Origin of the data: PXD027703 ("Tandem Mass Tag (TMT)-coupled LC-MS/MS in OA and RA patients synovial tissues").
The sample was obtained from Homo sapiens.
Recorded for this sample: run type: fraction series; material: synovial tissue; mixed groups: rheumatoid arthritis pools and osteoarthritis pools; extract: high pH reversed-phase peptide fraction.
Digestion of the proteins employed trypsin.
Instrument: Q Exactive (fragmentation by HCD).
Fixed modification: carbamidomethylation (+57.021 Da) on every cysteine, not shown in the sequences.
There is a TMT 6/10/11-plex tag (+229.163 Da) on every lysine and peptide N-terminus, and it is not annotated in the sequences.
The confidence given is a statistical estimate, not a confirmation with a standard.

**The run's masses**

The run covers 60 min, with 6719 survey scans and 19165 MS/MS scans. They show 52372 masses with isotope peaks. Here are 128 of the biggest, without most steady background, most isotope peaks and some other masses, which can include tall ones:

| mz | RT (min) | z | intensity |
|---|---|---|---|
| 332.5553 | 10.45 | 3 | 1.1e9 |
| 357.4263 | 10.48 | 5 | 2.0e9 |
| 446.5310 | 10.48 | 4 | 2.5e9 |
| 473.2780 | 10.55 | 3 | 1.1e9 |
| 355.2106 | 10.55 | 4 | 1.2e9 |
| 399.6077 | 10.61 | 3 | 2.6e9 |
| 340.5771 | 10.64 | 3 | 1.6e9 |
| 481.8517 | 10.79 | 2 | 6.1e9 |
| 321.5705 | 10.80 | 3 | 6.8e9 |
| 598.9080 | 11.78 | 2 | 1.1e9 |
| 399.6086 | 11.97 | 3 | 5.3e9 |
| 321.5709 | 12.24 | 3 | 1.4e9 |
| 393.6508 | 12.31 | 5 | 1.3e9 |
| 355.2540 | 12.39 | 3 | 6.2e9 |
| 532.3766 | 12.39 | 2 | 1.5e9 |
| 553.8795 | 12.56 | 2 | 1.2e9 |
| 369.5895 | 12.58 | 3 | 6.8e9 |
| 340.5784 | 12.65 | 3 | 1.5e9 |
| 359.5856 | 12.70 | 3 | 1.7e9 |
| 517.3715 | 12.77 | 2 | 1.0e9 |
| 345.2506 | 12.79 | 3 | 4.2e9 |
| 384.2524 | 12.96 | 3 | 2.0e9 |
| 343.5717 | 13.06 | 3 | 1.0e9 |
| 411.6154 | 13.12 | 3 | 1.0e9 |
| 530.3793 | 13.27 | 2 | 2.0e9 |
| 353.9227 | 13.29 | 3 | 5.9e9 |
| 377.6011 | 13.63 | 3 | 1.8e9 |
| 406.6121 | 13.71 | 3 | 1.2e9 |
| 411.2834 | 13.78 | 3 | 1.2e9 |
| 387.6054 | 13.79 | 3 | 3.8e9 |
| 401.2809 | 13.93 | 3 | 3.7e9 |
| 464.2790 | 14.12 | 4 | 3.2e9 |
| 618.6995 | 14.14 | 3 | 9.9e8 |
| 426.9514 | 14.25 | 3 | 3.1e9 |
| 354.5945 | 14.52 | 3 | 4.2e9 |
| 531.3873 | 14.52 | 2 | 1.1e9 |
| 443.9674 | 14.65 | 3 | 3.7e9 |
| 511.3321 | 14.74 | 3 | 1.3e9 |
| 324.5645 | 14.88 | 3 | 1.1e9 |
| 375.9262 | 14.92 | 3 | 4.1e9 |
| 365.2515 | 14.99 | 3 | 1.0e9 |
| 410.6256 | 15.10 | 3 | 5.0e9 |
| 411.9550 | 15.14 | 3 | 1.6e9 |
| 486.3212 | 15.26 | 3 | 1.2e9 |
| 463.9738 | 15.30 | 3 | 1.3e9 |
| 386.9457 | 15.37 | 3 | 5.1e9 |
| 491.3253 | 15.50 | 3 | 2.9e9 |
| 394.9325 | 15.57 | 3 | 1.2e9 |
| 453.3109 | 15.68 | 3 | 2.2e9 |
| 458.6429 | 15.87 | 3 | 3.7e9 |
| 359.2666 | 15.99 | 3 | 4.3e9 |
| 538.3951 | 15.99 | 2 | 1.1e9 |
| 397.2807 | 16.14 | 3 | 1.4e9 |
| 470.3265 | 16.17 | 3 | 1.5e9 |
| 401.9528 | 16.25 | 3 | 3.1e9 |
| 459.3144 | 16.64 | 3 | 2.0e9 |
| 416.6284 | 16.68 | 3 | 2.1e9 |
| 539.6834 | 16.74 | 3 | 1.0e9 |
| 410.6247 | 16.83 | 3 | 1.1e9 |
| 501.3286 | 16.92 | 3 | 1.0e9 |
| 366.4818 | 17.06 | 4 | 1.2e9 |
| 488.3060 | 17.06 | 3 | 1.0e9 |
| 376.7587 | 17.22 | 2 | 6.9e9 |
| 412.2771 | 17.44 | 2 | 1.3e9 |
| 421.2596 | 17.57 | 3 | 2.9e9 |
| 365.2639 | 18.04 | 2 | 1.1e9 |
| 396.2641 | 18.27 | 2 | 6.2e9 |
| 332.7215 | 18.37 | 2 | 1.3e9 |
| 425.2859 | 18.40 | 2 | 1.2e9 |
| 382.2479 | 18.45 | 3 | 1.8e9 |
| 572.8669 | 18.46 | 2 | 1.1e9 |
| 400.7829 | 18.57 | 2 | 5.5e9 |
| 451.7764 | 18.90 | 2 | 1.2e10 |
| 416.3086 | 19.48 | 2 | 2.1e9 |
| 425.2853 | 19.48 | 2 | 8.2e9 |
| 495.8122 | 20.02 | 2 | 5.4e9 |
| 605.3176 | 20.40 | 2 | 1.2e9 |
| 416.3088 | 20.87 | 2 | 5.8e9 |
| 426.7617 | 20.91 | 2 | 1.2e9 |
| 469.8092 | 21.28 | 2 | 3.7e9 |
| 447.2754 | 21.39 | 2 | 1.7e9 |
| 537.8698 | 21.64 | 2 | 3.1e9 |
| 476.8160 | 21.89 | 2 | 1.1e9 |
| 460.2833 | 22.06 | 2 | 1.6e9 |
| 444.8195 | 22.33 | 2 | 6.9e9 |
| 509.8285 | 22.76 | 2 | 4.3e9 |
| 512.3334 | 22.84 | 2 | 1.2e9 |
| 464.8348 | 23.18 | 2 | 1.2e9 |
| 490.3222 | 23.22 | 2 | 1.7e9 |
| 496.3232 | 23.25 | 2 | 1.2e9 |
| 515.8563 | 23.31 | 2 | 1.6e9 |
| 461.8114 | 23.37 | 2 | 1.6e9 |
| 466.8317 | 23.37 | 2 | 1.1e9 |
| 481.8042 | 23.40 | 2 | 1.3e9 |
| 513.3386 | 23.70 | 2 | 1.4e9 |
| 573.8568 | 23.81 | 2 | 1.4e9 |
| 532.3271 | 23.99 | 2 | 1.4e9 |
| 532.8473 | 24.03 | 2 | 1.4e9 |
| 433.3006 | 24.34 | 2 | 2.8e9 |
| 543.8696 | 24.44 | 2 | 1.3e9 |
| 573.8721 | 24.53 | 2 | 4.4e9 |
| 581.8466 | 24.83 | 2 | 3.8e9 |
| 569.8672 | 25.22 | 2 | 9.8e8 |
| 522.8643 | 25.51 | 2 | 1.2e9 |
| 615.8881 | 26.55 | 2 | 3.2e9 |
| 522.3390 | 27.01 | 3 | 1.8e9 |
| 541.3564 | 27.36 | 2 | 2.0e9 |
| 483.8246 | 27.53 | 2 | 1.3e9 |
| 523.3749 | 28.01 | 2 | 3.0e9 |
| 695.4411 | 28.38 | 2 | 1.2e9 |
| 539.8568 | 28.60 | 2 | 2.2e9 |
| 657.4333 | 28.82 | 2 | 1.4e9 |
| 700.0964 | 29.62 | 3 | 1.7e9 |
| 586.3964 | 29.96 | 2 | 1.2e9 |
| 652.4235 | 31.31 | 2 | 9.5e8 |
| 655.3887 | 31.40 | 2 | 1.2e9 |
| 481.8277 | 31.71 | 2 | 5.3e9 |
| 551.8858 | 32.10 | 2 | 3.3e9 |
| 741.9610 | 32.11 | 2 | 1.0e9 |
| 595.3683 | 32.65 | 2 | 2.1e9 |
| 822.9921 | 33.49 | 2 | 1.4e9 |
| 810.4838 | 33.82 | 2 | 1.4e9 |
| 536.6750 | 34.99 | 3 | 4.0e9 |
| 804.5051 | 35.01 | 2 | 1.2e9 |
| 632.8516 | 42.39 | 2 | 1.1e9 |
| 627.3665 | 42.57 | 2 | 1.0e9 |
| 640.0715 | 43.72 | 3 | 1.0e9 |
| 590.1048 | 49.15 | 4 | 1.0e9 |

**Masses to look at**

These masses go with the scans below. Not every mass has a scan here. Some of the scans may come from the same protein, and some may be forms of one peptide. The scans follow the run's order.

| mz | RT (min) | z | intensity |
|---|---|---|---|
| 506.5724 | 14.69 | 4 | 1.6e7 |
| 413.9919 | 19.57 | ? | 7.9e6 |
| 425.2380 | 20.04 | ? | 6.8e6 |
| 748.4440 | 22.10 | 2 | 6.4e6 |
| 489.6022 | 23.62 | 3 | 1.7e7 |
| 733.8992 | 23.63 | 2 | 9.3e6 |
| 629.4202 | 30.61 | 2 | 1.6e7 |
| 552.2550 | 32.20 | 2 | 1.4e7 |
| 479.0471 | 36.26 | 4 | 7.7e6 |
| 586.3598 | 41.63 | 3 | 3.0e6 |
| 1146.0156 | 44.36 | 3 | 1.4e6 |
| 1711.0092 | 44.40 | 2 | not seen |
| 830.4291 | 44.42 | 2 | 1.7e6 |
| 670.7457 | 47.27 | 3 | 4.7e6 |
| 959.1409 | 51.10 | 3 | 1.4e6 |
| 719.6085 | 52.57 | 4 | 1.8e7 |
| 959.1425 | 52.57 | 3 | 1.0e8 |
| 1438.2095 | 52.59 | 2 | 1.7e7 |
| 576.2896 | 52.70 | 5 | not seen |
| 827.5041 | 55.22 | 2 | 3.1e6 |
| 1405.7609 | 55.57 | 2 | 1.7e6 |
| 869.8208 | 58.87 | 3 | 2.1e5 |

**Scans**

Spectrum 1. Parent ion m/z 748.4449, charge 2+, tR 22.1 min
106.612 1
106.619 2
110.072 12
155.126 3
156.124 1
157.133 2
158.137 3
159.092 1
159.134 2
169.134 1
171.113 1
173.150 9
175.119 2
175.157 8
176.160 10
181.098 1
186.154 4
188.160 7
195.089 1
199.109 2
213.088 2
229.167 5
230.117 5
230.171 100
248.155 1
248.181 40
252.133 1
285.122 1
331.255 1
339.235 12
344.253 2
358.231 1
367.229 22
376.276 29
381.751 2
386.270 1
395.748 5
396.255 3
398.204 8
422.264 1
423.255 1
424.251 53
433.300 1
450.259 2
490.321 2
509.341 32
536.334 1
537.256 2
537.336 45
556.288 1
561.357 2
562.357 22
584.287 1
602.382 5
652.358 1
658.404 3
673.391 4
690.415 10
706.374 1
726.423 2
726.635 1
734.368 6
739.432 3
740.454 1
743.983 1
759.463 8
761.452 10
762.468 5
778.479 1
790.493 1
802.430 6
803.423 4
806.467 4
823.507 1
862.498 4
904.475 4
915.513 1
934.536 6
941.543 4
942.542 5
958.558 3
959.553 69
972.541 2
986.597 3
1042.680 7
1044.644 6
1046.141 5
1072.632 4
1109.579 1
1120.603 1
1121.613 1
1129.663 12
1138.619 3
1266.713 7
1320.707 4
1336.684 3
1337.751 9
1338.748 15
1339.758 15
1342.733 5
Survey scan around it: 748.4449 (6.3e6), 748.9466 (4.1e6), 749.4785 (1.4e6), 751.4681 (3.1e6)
ID: HGIPTAQWK 99%
From: Trifunctional purine biosynthetic protein adenosine-3 (GART, P22102)
Peak identities: y1 +K 376.28 | y2 +W 562.36 | y3 +Q 690.42 | y4 +A 761.45 | y5 +T 862.50 | y6 +P 959.55 | y7 +I 1072.63 | y8 +G 1129.66 | b1 +H 367.23 | b2 +G 424.25 | b3 +I 537.34 | b6 +PTA 806.47 | b7 +Q 934.54 | b8 +W 1120.60 | y3-NH3 673.39 | y6-H2O 941.54 | a1 339.24 | a2 396.26 | a3 509.34 | a6 778.48 | p-H2O++ 739.43 | GI internal 171.11 | PT-H2O internal 181.10 | PT internal 199.11 | PTAQ internal 398.20 | PTAQW internal 584.29 | H immonium 110.07 | W immonium 159.09 | intact tag 230.17 | b8 isotope 1121.61

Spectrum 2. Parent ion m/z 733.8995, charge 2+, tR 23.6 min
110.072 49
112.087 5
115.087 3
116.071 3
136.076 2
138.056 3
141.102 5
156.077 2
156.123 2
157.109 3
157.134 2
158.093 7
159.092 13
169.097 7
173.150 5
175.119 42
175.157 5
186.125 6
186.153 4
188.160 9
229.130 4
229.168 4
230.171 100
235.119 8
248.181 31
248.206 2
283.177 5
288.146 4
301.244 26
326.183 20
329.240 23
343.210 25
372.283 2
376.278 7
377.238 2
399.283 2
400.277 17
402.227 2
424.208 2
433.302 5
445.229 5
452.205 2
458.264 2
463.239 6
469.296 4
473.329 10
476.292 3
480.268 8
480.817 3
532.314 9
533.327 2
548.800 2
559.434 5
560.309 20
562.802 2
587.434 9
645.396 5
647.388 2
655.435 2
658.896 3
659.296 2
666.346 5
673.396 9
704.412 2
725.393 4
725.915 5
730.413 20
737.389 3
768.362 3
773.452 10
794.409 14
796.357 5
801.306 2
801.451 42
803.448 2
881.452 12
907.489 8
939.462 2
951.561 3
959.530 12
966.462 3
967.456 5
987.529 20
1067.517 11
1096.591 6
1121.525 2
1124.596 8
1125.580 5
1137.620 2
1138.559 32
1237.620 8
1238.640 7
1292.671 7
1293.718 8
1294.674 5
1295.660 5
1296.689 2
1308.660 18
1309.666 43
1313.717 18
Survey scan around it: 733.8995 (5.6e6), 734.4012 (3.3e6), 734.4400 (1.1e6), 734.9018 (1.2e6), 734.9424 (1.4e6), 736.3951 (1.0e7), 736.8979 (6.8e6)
ID: VACIGAWHPAR 99%
From: Large ribosomal subunit protein uL3 (RPL3, P39023) (or a close relative)
Peak identities: y1 +R 175.12 | y3 +PA 343.21 | y4 +H 480.27 | y5 +W 666.35 | y6 +A 737.39 | y7 +G 794.41 | y8 +I 907.49 | y9 +C 1067.52 | y10 +A 1138.56 | b1 +V 329.24 | b2 +A 400.28 | b3 +C 560.31 | b4 +I 673.40 | b5 +G 730.41 | b6 +A 801.45 | b7 +W 987.53 | b8 +H 1124.60 | b8++ 562.80 | b10 +PA 1292.67 | y1-H2O 157.11 | y1-NH3 158.09 | y2-NH3 229.13 | y3-NH3 326.18 | y4-NH3 463.24 | y10-NH3 1121.53 | a1 301.24 | a2 372.28 | a3 532.31 | a4 645.40 | a6 773.45 | a7 959.53 | a8 1096.59 | p-NH3++ 725.39 | PA-CO internal 141.10 | PA internal 169.10 | HP internal 235.12 | GAWH internal 452.21 | H immonium 110.07 | R-NH3 immonium 112.09 | W immonium 159.09 | intact tag 230.17

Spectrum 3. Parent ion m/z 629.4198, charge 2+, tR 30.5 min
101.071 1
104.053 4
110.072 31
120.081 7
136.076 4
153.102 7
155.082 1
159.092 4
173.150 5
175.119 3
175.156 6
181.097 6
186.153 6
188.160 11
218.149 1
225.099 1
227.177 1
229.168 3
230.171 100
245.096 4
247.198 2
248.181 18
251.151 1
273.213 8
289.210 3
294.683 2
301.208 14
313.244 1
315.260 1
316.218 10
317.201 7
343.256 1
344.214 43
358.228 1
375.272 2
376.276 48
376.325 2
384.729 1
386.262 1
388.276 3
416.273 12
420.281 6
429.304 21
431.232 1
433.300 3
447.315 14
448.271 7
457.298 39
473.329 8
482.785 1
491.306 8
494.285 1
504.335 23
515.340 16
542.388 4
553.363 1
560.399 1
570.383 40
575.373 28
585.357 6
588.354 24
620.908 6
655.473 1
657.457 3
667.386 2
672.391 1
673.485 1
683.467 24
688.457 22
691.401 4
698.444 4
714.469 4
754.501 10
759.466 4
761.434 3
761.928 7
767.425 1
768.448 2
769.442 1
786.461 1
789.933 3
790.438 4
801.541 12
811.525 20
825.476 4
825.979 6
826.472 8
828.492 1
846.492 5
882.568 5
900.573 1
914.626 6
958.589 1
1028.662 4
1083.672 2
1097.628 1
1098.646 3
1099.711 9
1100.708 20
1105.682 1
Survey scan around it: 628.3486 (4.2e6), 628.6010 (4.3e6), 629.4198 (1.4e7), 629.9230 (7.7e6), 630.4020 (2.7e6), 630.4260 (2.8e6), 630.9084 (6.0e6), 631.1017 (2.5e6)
ID: NLLLAGAK 99%
From: Rabankyrin-5 (ANKFY1, Q9P2R3)
Peak identities: y1 +K 376.28 | y2 +A 447.32 | y3 +G 504.34 | y4 +A 575.37 | y5 +L 688.46 | y6 +L 801.54 | y7 +L 914.63 | b1 +N 344.21 | b2 +L 457.30 | b3 +L 570.38 | b4 +L 683.47 | b5 +A 754.50 | b6 +G 811.53 | b7 +A 882.57 | a1 316.22 | a2 429.30 | a3 542.39 | a4 655.47 | p-NH3++ 620.91 | LL internal 227.18 | intact tag 230.17

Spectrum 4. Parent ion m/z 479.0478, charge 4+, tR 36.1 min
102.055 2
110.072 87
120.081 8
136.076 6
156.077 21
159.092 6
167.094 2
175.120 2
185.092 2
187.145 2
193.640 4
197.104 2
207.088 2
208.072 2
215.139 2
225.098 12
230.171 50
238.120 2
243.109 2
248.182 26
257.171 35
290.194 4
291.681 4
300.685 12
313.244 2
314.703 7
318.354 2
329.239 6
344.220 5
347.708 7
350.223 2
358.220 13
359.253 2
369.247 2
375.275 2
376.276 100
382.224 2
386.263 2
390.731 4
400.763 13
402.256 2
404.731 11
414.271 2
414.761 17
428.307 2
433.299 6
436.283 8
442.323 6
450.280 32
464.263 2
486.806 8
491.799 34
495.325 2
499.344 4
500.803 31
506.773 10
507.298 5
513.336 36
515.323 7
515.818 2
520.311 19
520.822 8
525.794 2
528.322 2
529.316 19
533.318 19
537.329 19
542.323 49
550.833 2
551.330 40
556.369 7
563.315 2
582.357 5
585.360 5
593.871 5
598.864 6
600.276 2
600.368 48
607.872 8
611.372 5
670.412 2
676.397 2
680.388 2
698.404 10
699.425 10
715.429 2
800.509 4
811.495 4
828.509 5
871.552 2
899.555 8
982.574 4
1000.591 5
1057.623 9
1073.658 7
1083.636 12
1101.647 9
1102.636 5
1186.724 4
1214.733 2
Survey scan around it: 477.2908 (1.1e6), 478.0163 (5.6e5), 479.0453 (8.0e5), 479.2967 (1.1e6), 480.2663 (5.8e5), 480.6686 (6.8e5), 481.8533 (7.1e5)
ID: RLESIATTLVSHK 99%
From: Rabankyrin-5 (ANKFY1, Q9P2R3)
Peak identities: y1 +K 376.28 | y2 +H 513.34 | y2++ 257.17 | y3 +S 600.37 | y3++ 300.69 | y4++ +V 350.22 | b1++ +R 193.64 | b3++ +LE 314.70 | b4 +S 715.43 | b4++ 358.22 | b5 +I 828.51 | b5++ 414.76 | b6 +A 899.56 | b6++ 450.28 | b7++ +T 500.80 | b8 +T 1101.65 | b8++ 551.33 | b9 +L 1214.73 | b9++ 607.87 | y1-NH3 359.25 | y2-H2O 495.33 | y3-H2O 582.36 | y3-H2O++ 291.68 | b3-NH3 611.37 | b4-NH3 698.40 | b5-NH3 811.50 | b7-H2O++ 491.80 | b8-H2O 1083.64 | b8-H2O++ 542.32 | b9-H2O++ 598.86 | a6 871.55 | a8 1073.66 | TL-CO internal 187.15 | SH-CO internal 197.10 | SH-H2O internal 207.09 | TL internal 215.14 | SH internal 225.10 | E immonium 102.06 | H immonium 110.07 | intact tag 230.17

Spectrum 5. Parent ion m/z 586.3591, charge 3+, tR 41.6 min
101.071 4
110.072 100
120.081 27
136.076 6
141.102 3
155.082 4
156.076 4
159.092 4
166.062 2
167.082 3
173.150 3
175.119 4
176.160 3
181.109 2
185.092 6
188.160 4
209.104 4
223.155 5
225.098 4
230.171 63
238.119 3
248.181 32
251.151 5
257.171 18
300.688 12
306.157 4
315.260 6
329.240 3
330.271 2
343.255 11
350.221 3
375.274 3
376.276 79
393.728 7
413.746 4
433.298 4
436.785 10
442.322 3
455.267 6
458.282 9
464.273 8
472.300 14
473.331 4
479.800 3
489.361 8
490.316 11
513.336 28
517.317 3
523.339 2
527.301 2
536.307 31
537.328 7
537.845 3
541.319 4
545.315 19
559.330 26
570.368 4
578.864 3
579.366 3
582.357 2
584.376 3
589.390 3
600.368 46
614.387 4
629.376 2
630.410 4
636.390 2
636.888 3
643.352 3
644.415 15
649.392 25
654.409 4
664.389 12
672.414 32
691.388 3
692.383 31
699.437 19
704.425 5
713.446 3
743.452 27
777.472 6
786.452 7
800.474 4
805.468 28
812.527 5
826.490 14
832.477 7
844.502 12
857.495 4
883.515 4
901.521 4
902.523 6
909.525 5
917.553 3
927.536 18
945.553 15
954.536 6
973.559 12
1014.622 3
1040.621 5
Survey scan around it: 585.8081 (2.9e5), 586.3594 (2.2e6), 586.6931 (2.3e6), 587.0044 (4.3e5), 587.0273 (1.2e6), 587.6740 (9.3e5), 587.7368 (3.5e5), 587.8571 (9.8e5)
Against scan 4, this peptide measures about 156.11 Da lighter. Shared peaks include scan 4's y1, y2, y2++, y3, y3++ and y4++. Shifted by that mass: that scan's b4 to 559.33 (b3 here), b5 to 672.41 (b4 here), b6 to 743.45 (b5 here), b8 to 945.55 (b7 here).
ID: LESIATTLVSHK 99%
From: Rabankyrin-5 (ANKFY1, Q9P2R3)
Peak identities: y1 +K 376.28 | y2 +H 513.34 | y2++ 257.17 | y3 +S 600.37 | y3++ 300.69 | y4 +V 699.44 | y4++ 350.22 | y5 +L 812.53 | y7 +TT 1014.62 | b1 +L 343.26 | b2 +E 472.30 | b3 +S 559.33 | b4 +I 672.41 | b5 +A 743.45 | b6 +T 844.50 | b7 +T 945.55 | y3-H2O 582.36 | b3-H2O 541.32 | b4-H2O 654.41 | b6-H2O 826.49 | b7-H2O 927.54 | b8-H2O 1040.62 | a1 315.26 | a4 644.42 | a7 917.55 | SH internal 225.10 | H immonium 110.07 | intact tag 230.17

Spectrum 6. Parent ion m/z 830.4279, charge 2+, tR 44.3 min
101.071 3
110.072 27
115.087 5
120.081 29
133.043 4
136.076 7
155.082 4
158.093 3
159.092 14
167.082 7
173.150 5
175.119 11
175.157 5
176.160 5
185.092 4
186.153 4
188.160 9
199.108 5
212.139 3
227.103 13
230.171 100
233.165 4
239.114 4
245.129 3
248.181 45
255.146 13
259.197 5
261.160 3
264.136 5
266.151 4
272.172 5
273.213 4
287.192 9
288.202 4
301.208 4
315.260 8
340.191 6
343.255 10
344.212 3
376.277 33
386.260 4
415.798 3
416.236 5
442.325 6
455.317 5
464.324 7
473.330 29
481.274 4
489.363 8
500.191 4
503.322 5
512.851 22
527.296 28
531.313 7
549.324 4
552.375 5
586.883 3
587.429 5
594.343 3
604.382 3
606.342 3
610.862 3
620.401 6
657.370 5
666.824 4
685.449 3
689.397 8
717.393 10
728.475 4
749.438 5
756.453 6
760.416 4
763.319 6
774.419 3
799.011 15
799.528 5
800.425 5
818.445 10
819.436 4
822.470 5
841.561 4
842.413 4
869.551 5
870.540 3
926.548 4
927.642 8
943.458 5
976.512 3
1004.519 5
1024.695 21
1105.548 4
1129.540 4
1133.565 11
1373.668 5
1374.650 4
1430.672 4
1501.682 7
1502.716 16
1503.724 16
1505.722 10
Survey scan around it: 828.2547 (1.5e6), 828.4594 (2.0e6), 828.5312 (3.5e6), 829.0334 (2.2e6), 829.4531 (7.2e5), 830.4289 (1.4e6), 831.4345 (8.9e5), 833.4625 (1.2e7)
ID: GPFWTWEPSAPR 99%
From: Protein THEMIS2 (THEMIS2, Q5TEJ8)
Peak identities: y1 +R 175.12 | y2 +P 272.17 | y5 +PSA 527.30 | y7 +WE 842.41 | y8 +T 943.46 | y9 +W 1129.54 | y11 +PF 1373.67 | b1 +G 287.19 | b3 +PF 531.31 | b4 +W 717.39 | b5 +T 818.45 | b6 +W 1004.52 | b7 +E 1133.57 | y1-NH3 158.09 | y2-NH3 255.15 | b5-H2O 800.43 | a1 259.20 | a3 503.32 | a4 689.40 | F immonium 120.08 | W immonium 159.09 | intact tag 230.17

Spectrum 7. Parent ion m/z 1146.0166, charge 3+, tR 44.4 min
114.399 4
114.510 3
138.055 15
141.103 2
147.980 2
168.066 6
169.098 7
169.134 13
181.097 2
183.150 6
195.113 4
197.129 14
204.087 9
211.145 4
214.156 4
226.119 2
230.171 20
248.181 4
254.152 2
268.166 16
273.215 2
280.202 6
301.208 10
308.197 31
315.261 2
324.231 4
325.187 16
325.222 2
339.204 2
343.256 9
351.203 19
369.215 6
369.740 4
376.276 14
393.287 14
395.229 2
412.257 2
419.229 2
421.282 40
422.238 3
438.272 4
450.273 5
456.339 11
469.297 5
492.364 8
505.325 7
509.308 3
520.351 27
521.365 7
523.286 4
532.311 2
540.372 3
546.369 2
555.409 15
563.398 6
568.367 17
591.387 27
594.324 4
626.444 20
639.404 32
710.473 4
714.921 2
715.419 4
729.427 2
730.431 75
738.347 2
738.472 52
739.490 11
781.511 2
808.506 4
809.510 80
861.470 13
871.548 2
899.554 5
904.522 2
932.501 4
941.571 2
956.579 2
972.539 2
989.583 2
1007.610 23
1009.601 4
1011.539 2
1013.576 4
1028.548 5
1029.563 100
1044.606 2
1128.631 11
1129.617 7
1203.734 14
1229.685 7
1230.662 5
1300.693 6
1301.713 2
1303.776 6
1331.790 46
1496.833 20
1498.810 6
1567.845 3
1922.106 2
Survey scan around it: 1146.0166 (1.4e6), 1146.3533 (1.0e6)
ID: APAVAVAPTPVQPP(+15.99)IIVAPVATVPAMPQEK with an M+2 precursor 70%; else APAVAVAPTPVQP(+15.99)PIIVAPVATVPAMPQEK with an M+2 precursor 15%
From: Ribosome-binding protein 1 (RRBP1, Q9P2E9)
Peak identities, assuming the first: y1 +K 376.28 | y4 +PQE 730.43 | y5 +M 861.47 | y6 +A 932.50 | y7 +P 1029.56 | y8 +V 1128.63 | y9 +T 1229.69 | y12 +PVA 1496.83 | b1 +A 301.21 | b3 +PA 469.30 | b4 +V 568.37 | b5 +A 639.40 | b6 +V 738.47 | b7 +A 809.51 | b9 +PT 1007.61 | b11 +PV 1203.73 | b12 +Q 1331.79 | y5-H2O++ 422.24 | a1 273.22 | a4 540.37 | a6 710.47 | a7 781.51 | PA-CO internal 141.10 | PA internal 169.10 | PV-CO internal 169.13 | PV internal 197.13 | QP internal 226.12 | PAV internal 268.17 | PVQ internal 325.19 | PAVA internal 339.20 | VAPT internal 369.22 | PTPV internal 395.23 | PAVAV internal 438.27 | PAVAVA internal 509.31 | PTPVQ internal 523.29 | intact tag 230.17

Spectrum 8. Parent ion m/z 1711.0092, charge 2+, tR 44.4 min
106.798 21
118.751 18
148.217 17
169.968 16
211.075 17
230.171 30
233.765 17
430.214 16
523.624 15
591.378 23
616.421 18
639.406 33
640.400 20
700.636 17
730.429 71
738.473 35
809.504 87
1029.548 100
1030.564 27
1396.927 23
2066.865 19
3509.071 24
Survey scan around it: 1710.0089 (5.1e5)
ID: APAVAVAPTPVQPPIIVAPVATVPAMPQEK with an M+3 precursor 60%
From: Ribosome-binding protein 1 (RRBP1, Q9P2E9), if the peptide is right
Peak identities: y4 730.43 | y7 +PAM 1029.55 | b5 639.41 | b6 +V 738.47 | b7 +A 809.50 | intact tag 230.17

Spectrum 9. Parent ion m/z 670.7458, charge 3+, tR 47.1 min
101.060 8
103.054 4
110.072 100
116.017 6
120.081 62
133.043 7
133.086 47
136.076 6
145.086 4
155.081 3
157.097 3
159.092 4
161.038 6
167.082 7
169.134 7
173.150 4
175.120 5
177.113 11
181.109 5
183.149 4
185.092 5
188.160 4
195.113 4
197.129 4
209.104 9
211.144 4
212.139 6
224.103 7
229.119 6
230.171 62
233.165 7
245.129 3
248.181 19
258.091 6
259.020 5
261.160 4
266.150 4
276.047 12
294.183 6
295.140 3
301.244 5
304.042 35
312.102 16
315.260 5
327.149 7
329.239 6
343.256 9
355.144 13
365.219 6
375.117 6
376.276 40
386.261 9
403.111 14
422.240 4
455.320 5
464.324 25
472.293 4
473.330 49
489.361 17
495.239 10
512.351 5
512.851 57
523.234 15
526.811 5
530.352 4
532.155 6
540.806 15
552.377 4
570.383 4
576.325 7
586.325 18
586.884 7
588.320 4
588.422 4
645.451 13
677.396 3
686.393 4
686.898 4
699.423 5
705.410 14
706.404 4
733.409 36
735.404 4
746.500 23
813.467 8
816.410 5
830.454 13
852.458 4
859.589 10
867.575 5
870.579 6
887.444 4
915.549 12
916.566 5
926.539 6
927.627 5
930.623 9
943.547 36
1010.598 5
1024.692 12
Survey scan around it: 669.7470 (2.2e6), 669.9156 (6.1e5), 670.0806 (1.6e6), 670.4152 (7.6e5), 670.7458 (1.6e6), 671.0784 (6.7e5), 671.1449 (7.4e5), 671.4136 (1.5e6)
ID: LENFPIHAITGVLK 99%
From: Unconventional myosin-IXb (MYO9B, Q13459)
Peak identities: y1 +K 376.28 | y2 +L 489.36 | y3 +V 588.42 | y4 +G 645.45 | y5 +T 746.50 | y6 +I 859.59 | y7 +A 930.62 | b1 +L 343.26 | b2 +E 472.29 | b4 +NF 733.41 | b5 +P 830.45 | b6 +I 943.55 | b7++ +H 540.81 | b8++ +A 576.33 | a1 315.26 | a4 705.41 | a6 915.55 | H immonium 110.07 | F immonium 120.08 | intact tag 230.17

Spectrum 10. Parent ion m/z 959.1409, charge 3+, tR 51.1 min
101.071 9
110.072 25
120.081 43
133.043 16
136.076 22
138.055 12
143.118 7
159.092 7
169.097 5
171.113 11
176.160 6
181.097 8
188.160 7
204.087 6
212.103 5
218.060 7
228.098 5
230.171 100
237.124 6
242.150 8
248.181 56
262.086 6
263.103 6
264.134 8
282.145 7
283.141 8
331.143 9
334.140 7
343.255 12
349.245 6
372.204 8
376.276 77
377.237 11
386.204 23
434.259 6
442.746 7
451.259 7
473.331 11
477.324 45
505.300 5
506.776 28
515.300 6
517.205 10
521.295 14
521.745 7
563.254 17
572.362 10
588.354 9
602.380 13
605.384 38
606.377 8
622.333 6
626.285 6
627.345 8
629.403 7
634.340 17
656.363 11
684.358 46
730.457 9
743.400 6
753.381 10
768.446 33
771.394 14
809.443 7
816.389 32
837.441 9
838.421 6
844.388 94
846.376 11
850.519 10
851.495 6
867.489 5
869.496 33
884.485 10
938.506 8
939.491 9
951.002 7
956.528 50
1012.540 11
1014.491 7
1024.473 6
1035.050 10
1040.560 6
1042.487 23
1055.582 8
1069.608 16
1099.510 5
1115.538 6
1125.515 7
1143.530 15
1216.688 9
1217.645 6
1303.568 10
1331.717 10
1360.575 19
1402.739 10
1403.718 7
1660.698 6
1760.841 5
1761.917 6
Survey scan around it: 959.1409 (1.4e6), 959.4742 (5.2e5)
ID: FGSYCPTTCGIADFLSTYQTK 99%
From: Fibrinogen gamma chain (FGG, P02679)
Peak identities: y1 +K 376.28 | y2 +T 477.32 | y3 +Q 605.38 | y4 +Y 768.45 | y5 +T 869.50 | y6 +S 956.53 | y7 +L 1069.61 | y8 +F 1216.69 | y9 +D 1331.72 | y10 +A 1402.74 | b1 +F 377.24 | b2 +G 434.26 | b3 +S 521.30 | b4 +Y 684.36 | b5 +C 844.39 | b7 +PT 1042.49 | b8 +T 1143.53 | b9 +C 1303.57 | b10 +G 1360.58 | y3-NH3 588.35 | y5-H2O 851.50 | y6-H2O 938.51 | y6-NH3 939.49 | b7-H2O 1024.47 | b8-H2O 1125.52 | a1 349.25 | a4 656.36 | a5 816.39 | a7 1014.49 | a8 1115.54 | GI-CO internal 143.12 | GI internal 171.11 | CG internal 218.06 | GIA internal 242.15 | TC internal 262.09 | DF internal 263.10 | CGI internal 331.14 | ADF internal 334.14 | PTTCG internal 517.21 | Q immonium 101.07 | F immonium 120.08 | C(cam) immonium 133.04 | Y immonium 136.08 | intact tag 230.17

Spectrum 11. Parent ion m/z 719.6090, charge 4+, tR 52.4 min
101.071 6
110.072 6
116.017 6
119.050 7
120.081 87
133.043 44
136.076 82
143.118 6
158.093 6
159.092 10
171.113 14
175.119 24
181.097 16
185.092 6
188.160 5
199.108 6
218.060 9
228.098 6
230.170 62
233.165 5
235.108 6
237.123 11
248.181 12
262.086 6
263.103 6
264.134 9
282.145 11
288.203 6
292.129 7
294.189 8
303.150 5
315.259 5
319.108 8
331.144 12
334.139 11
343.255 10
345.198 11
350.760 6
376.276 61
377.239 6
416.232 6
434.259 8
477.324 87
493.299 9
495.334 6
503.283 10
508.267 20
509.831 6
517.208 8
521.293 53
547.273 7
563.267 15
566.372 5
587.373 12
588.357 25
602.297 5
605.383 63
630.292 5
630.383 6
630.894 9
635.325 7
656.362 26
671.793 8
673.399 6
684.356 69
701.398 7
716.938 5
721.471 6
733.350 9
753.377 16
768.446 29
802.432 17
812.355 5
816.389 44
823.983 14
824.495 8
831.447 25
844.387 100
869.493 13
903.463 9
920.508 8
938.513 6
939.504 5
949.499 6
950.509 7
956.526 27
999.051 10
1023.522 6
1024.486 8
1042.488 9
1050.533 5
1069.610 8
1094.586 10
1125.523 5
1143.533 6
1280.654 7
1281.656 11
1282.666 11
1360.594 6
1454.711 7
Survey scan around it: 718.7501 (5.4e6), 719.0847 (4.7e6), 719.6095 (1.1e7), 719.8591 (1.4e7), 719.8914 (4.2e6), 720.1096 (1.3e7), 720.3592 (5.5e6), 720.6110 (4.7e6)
Same neutral mass as scan 10, in a different charge state. Recurring here: that scan's b10, y1, y2, y3, y4, y5, y6 and y7.
ID: FGSYCPTTCGIADFLSTYQTK 99%
From: Fibrinogen gamma chain (FGG, P02679)
Peak identities: y1 +K 376.28 | y2 +T 477.32 | y3 +Q 605.38 | y4 +Y 768.45 | y5 +T 869.49 | y6 +S 956.53 | y7 +L 1069.61 | b1 +F 377.24 | b2 +G 434.26 | b3 +S 521.29 | b4 +Y 684.36 | b5 +C 844.39 | b7 +PT 1042.49 | b8 +T 1143.53 | b10 +CG 1360.59 | y3-H2O 587.37 | y3-NH3 588.36 | y3-H2O++ 294.19 | y6-H2O 938.51 | y6-NH3 939.50 | b3-H2O 503.28 | b7-H2O 1024.49 | b8-H2O 1125.52 | a3 493.30 | a4 656.36 | a5 816.39 | GI-CO internal 143.12 | GI internal 171.11 | PT-H2O internal 181.10 | PT internal 199.11 | CG internal 218.06 | DF-CO internal 235.11 | TC internal 262.09 | DF internal 263.10 | YQ-CO internal 264.13 | YQ internal 292.13 | TCG internal 319.11 | CGI internal 331.14 | ADF internal 334.14 | PTTCG internal 517.21 | PTTCGI internal 630.29 | Q immonium 101.07 | F immonium 120.08 | C(cam) immonium 133.04 | Y immonium 136.08 | intact tag 230.17

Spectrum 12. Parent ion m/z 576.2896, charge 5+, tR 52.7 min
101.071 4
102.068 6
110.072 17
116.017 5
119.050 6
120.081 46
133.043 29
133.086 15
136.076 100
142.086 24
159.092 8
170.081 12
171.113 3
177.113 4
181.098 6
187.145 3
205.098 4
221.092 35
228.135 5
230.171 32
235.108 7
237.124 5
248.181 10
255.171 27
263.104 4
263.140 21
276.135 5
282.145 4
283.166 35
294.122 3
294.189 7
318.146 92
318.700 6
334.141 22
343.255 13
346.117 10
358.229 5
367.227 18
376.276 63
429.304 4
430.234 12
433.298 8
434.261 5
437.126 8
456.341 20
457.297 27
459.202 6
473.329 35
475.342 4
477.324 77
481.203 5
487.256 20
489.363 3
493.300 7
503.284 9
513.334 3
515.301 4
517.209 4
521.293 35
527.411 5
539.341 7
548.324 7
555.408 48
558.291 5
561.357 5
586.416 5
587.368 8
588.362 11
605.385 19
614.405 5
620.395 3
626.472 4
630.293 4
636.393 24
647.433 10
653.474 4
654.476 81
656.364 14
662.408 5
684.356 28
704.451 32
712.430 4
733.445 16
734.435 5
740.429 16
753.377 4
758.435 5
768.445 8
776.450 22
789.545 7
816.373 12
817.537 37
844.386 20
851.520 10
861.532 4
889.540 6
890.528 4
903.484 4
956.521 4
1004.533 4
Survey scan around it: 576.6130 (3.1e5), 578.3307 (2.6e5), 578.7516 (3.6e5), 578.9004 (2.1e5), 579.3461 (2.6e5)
ID: FGSYCPTTCGIADFLSTYQTK with an M+2 precursor 90%
From: Fibrinogen gamma chain (FGG, P02679)
Peak identities: y1 +K 376.28 | y2 +T 477.32 | y3 +Q 605.39 | y4 +Y 768.45 | y6 +ST 956.52 | b2 +FG 434.26 | b3 +S 521.29 | b4 +Y 684.36 | b5 +C 844.39 | y3-H2O 587.37 | y3-NH3 588.36 | y3-H2O++ 294.19 | b3-H2O 503.28 | a3 493.30 | a4 656.36 | ADF internal 334.14 | PTTCG internal 517.21 | PTTCGI internal 630.29 | Q immonium 101.07 | F immonium 120.08 | C(cam) immonium 133.04 | Y immonium 136.08 | intact tag 230.17

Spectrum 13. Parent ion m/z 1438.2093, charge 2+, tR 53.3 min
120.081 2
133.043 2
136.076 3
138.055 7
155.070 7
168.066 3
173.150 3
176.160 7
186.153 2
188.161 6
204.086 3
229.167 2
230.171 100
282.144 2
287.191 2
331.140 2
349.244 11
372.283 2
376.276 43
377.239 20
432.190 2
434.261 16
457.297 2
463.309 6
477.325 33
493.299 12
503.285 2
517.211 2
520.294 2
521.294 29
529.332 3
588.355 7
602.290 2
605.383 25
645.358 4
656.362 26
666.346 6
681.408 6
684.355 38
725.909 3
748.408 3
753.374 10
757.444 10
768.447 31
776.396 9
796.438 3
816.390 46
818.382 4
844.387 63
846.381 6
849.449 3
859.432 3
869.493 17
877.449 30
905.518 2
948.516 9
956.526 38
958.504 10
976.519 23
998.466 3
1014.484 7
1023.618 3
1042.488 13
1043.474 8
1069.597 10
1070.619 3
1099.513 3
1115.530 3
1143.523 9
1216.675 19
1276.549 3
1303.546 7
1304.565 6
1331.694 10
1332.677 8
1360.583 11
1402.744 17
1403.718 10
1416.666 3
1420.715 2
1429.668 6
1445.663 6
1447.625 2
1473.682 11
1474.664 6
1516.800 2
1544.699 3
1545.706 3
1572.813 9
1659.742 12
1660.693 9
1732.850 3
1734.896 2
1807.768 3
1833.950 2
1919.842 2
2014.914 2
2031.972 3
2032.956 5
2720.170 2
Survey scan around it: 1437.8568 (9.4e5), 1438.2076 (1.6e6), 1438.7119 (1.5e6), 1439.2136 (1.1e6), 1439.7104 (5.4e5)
The same neutral mass as scan 11, in a different charge state. Shared peaks include scan 11's b10, y1, y2, y3, y4, y5, y6 and y7.
ID: FGSYCPTTCGIADFLSTYQTK 99%
From: Fibrinogen gamma chain (FGG, P02679)
Peak identities: y1 +K 376.28 | y2 +T 477.33 | y3 +Q 605.38 | y4 +Y 768.45 | y5 +T 869.49 | y6 +S 956.53 | y7 +L 1069.60 | y8 +F 1216.68 | y9 +D 1331.69 | y10 +A 1402.74 | y14 1833.95 | b1 +F 377.24 | b2 +G 434.26 | b3 +S 521.29 | b4 +Y 684.36 | b5 +C 844.39 | b7 +PT 1042.49 | b8 +T 1143.52 | b10 +CG 1360.58 | b11 +I 1473.68 | b12 +A 1544.70 | b13 +D 1659.74 | y3-NH3 588.36 | b3-H2O 503.29 | b4-H2O 666.35 | a1 349.24 | a3 493.30 | a4 656.36 | a5 816.39 | TCGI internal 432.19 | PTTCG internal 517.21 | F immonium 120.08 | C(cam) immonium 133.04 | Y immonium 136.08 | intact tag 230.17 | b12 isotope 1545.71

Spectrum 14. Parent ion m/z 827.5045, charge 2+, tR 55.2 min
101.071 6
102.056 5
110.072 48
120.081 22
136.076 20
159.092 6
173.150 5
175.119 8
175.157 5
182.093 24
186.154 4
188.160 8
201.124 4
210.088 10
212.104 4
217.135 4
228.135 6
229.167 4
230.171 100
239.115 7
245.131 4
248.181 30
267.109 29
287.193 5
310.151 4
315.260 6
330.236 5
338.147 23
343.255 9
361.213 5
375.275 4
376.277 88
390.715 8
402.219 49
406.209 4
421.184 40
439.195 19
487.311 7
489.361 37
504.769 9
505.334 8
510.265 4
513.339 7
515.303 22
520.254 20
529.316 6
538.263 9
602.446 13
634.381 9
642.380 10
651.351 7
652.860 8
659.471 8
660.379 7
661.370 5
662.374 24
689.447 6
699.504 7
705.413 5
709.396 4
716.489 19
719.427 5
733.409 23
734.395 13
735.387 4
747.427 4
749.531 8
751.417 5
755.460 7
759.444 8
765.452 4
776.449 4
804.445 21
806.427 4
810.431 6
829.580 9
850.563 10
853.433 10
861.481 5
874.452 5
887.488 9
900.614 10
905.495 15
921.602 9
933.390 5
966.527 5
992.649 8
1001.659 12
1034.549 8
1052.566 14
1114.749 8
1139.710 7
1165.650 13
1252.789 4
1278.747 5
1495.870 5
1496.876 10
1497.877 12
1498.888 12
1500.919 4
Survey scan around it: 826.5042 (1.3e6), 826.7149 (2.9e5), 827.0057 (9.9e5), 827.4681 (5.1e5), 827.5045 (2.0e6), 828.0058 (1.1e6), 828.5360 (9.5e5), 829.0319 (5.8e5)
ID: GDLFAATFLIK 99%
From: Rabankyrin-5 (ANKFY1, Q9P2R3)
Peak identities: y1 +K 376.28 | y2 +I 489.36 | y3 +L 602.45 | y5 +TF 850.56 | y6 +A 921.60 | y8 +FA 1139.71 | y9 +L 1252.79 | b1 +G 287.19 | b2 +D 402.22 | b3 +L 515.30 | b4 +F 662.37 | b5 +A 733.41 | b6 +A 804.45 | b7 +T 905.50 | b8 +F 1052.57 | b9 +L 1165.65 | b7-H2O 887.49 | b8-H2O 1034.55 | a3 487.31 | a4 634.38 | a5 705.41 | a6 776.45 | F immonium 120.08 | intact tag 230.17

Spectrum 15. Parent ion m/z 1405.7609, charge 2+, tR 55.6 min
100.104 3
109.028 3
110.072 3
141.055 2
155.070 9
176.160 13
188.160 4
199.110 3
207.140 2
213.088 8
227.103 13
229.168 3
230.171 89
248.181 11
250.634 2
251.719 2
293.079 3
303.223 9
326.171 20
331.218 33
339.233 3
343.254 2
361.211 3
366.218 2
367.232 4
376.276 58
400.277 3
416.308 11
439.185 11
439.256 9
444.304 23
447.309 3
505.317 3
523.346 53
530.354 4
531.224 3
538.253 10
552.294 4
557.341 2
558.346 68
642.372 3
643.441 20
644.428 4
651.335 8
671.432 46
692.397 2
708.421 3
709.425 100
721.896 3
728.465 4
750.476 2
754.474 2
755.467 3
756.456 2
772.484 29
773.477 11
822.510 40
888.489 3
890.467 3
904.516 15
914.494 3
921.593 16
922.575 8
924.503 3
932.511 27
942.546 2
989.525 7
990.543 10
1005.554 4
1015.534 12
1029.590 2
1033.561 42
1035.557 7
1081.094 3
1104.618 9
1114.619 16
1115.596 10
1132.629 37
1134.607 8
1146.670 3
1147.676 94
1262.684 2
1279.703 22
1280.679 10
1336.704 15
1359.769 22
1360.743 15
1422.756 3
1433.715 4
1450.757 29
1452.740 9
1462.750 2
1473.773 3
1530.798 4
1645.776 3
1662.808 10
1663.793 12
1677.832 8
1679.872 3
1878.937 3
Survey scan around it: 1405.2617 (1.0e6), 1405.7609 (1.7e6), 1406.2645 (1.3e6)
ID: TLNLTCTVFGNPDPEVIWFK with an M+1 precursor 99%
From: Myomesin-2 (MYOM2, P54296)
Peak identities: y1 +K 376.28 | y2 +F 523.35 | y3 +W 709.43 | y4 +I 822.51 | y5 +V 921.59 | y7 +PE 1147.68 | y8 +D 1262.68 | y9 +P 1359.77 | y10 +N 1473.77 | y11 +G 1530.80 | b1 +T 331.22 | b2 +L 444.30 | b3 +N 558.35 | b4 +L 671.43 | b5 +T 772.48 | b6 +C 932.51 | b7 +T 1033.56 | b8 +V 1132.63 | b9 +F 1279.70 | b10 +G 1336.70 | b11 +N 1450.76 | y3-NH3 692.40 | b5-H2O 754.47 | b6-H2O 914.49 | b7-H2O 1015.53 | b8-H2O 1114.62 | b8-NH3 1115.60 | b11-NH3 1433.72 | a1 303.22 | a2 416.31 | a3 530.35 | a4 643.44 | a6 904.52 | a11 1422.76 | PE-CO internal 199.11 | PD internal 213.09 | PE internal 227.10 | PEV internal 326.17 | PDPE internal 439.19 | PEVI internal 439.26 | PDPEV internal 538.25 | PDPEVI internal 651.34 | intact tag 230.17

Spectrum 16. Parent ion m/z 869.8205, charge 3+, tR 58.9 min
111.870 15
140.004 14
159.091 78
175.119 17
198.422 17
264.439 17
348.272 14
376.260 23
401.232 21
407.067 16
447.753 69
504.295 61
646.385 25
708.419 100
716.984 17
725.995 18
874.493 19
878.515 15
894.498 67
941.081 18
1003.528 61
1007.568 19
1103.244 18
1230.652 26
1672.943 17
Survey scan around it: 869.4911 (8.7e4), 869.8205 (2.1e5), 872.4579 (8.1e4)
ID: GNPPLWLALAN(+0.98)NLEDIASTLVR 65%; else GNPPLWLALANNLEDIASTLVR with an M+1 precursor 20%
From: Rabankyrin-5 (ANKFY1, Q9P2R3)
Peak identities, assuming the first: y1 +R 175.12 | y6 646.39 | y8 +DI 874.49 | y9 +E 1003.53 | y11 +NL 1230.65 | b2 +GN 401.23 | b5 +PPL 708.42 | b6 +W 894.50 | W immonium 159.09

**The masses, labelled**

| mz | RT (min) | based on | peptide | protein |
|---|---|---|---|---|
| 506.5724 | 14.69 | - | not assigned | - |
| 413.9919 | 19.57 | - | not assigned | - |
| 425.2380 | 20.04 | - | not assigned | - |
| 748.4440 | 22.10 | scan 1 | HGIPTAQWK | GART |
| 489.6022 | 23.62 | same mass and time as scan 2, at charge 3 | VACIGAWHPAR | RPL3 (or a close relative) |
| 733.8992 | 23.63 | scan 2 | VACIGAWHPAR | RPL3 (or a close relative) |
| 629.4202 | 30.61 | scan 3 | NLLLAGAK | ANKFY1 |
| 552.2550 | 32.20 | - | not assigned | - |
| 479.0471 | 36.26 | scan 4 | RLESIATTLVSHK | ANKFY1 |
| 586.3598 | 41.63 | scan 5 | LESIATTLVSHK | ANKFY1 |
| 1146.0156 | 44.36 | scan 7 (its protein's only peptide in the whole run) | APAVAVAPTPVQPP(+15.99)IIVAPVATVPAMPQEK with an M+2 precursor (site uncertain) | RRBP1 (rests on one peptide) |
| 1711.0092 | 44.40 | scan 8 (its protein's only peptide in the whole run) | APAVAVAPTPVQPPIIVAPVATVPAMPQEK with an M+3 precursor (uncertain) | RRBP1, if the peptide is right (rests on one peptide) |
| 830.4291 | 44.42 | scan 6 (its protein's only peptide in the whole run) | GPFWTWEPSAPR | THEMIS2 (rests on one peptide) |
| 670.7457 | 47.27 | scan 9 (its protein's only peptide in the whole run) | LENFPIHAITGVLK | MYO9B (rests on one peptide) |
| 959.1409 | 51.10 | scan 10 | FGSYCPTTCGIADFLSTYQTK | FGG |
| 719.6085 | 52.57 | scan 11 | FGSYCPTTCGIADFLSTYQTK | FGG |
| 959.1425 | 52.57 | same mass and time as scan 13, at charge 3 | FGSYCPTTCGIADFLSTYQTK | FGG |
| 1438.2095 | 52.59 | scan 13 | FGSYCPTTCGIADFLSTYQTK | FGG |
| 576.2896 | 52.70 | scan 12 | FGSYCPTTCGIADFLSTYQTK with an M+2 precursor | FGG |
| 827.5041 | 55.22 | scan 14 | GDLFAATFLIK | ANKFY1 |
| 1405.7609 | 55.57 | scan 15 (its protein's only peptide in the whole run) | TLNLTCTVFGNPDPEVIWFK with an M+1 precursor | MYOM2 (rests on one peptide) |
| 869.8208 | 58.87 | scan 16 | GNPPLWLALAN(+0.98)NLEDIASTLVR (uncertain) | ANKFY1 |

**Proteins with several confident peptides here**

- Scans 3, 4, 5, 14 and 16: 5 peptides of Rabankyrin-5 (ANKFY1, Q9P2R3). These scans cover residues 267-279, 300-310, 688-709 and 924-931 of its 1169 residues.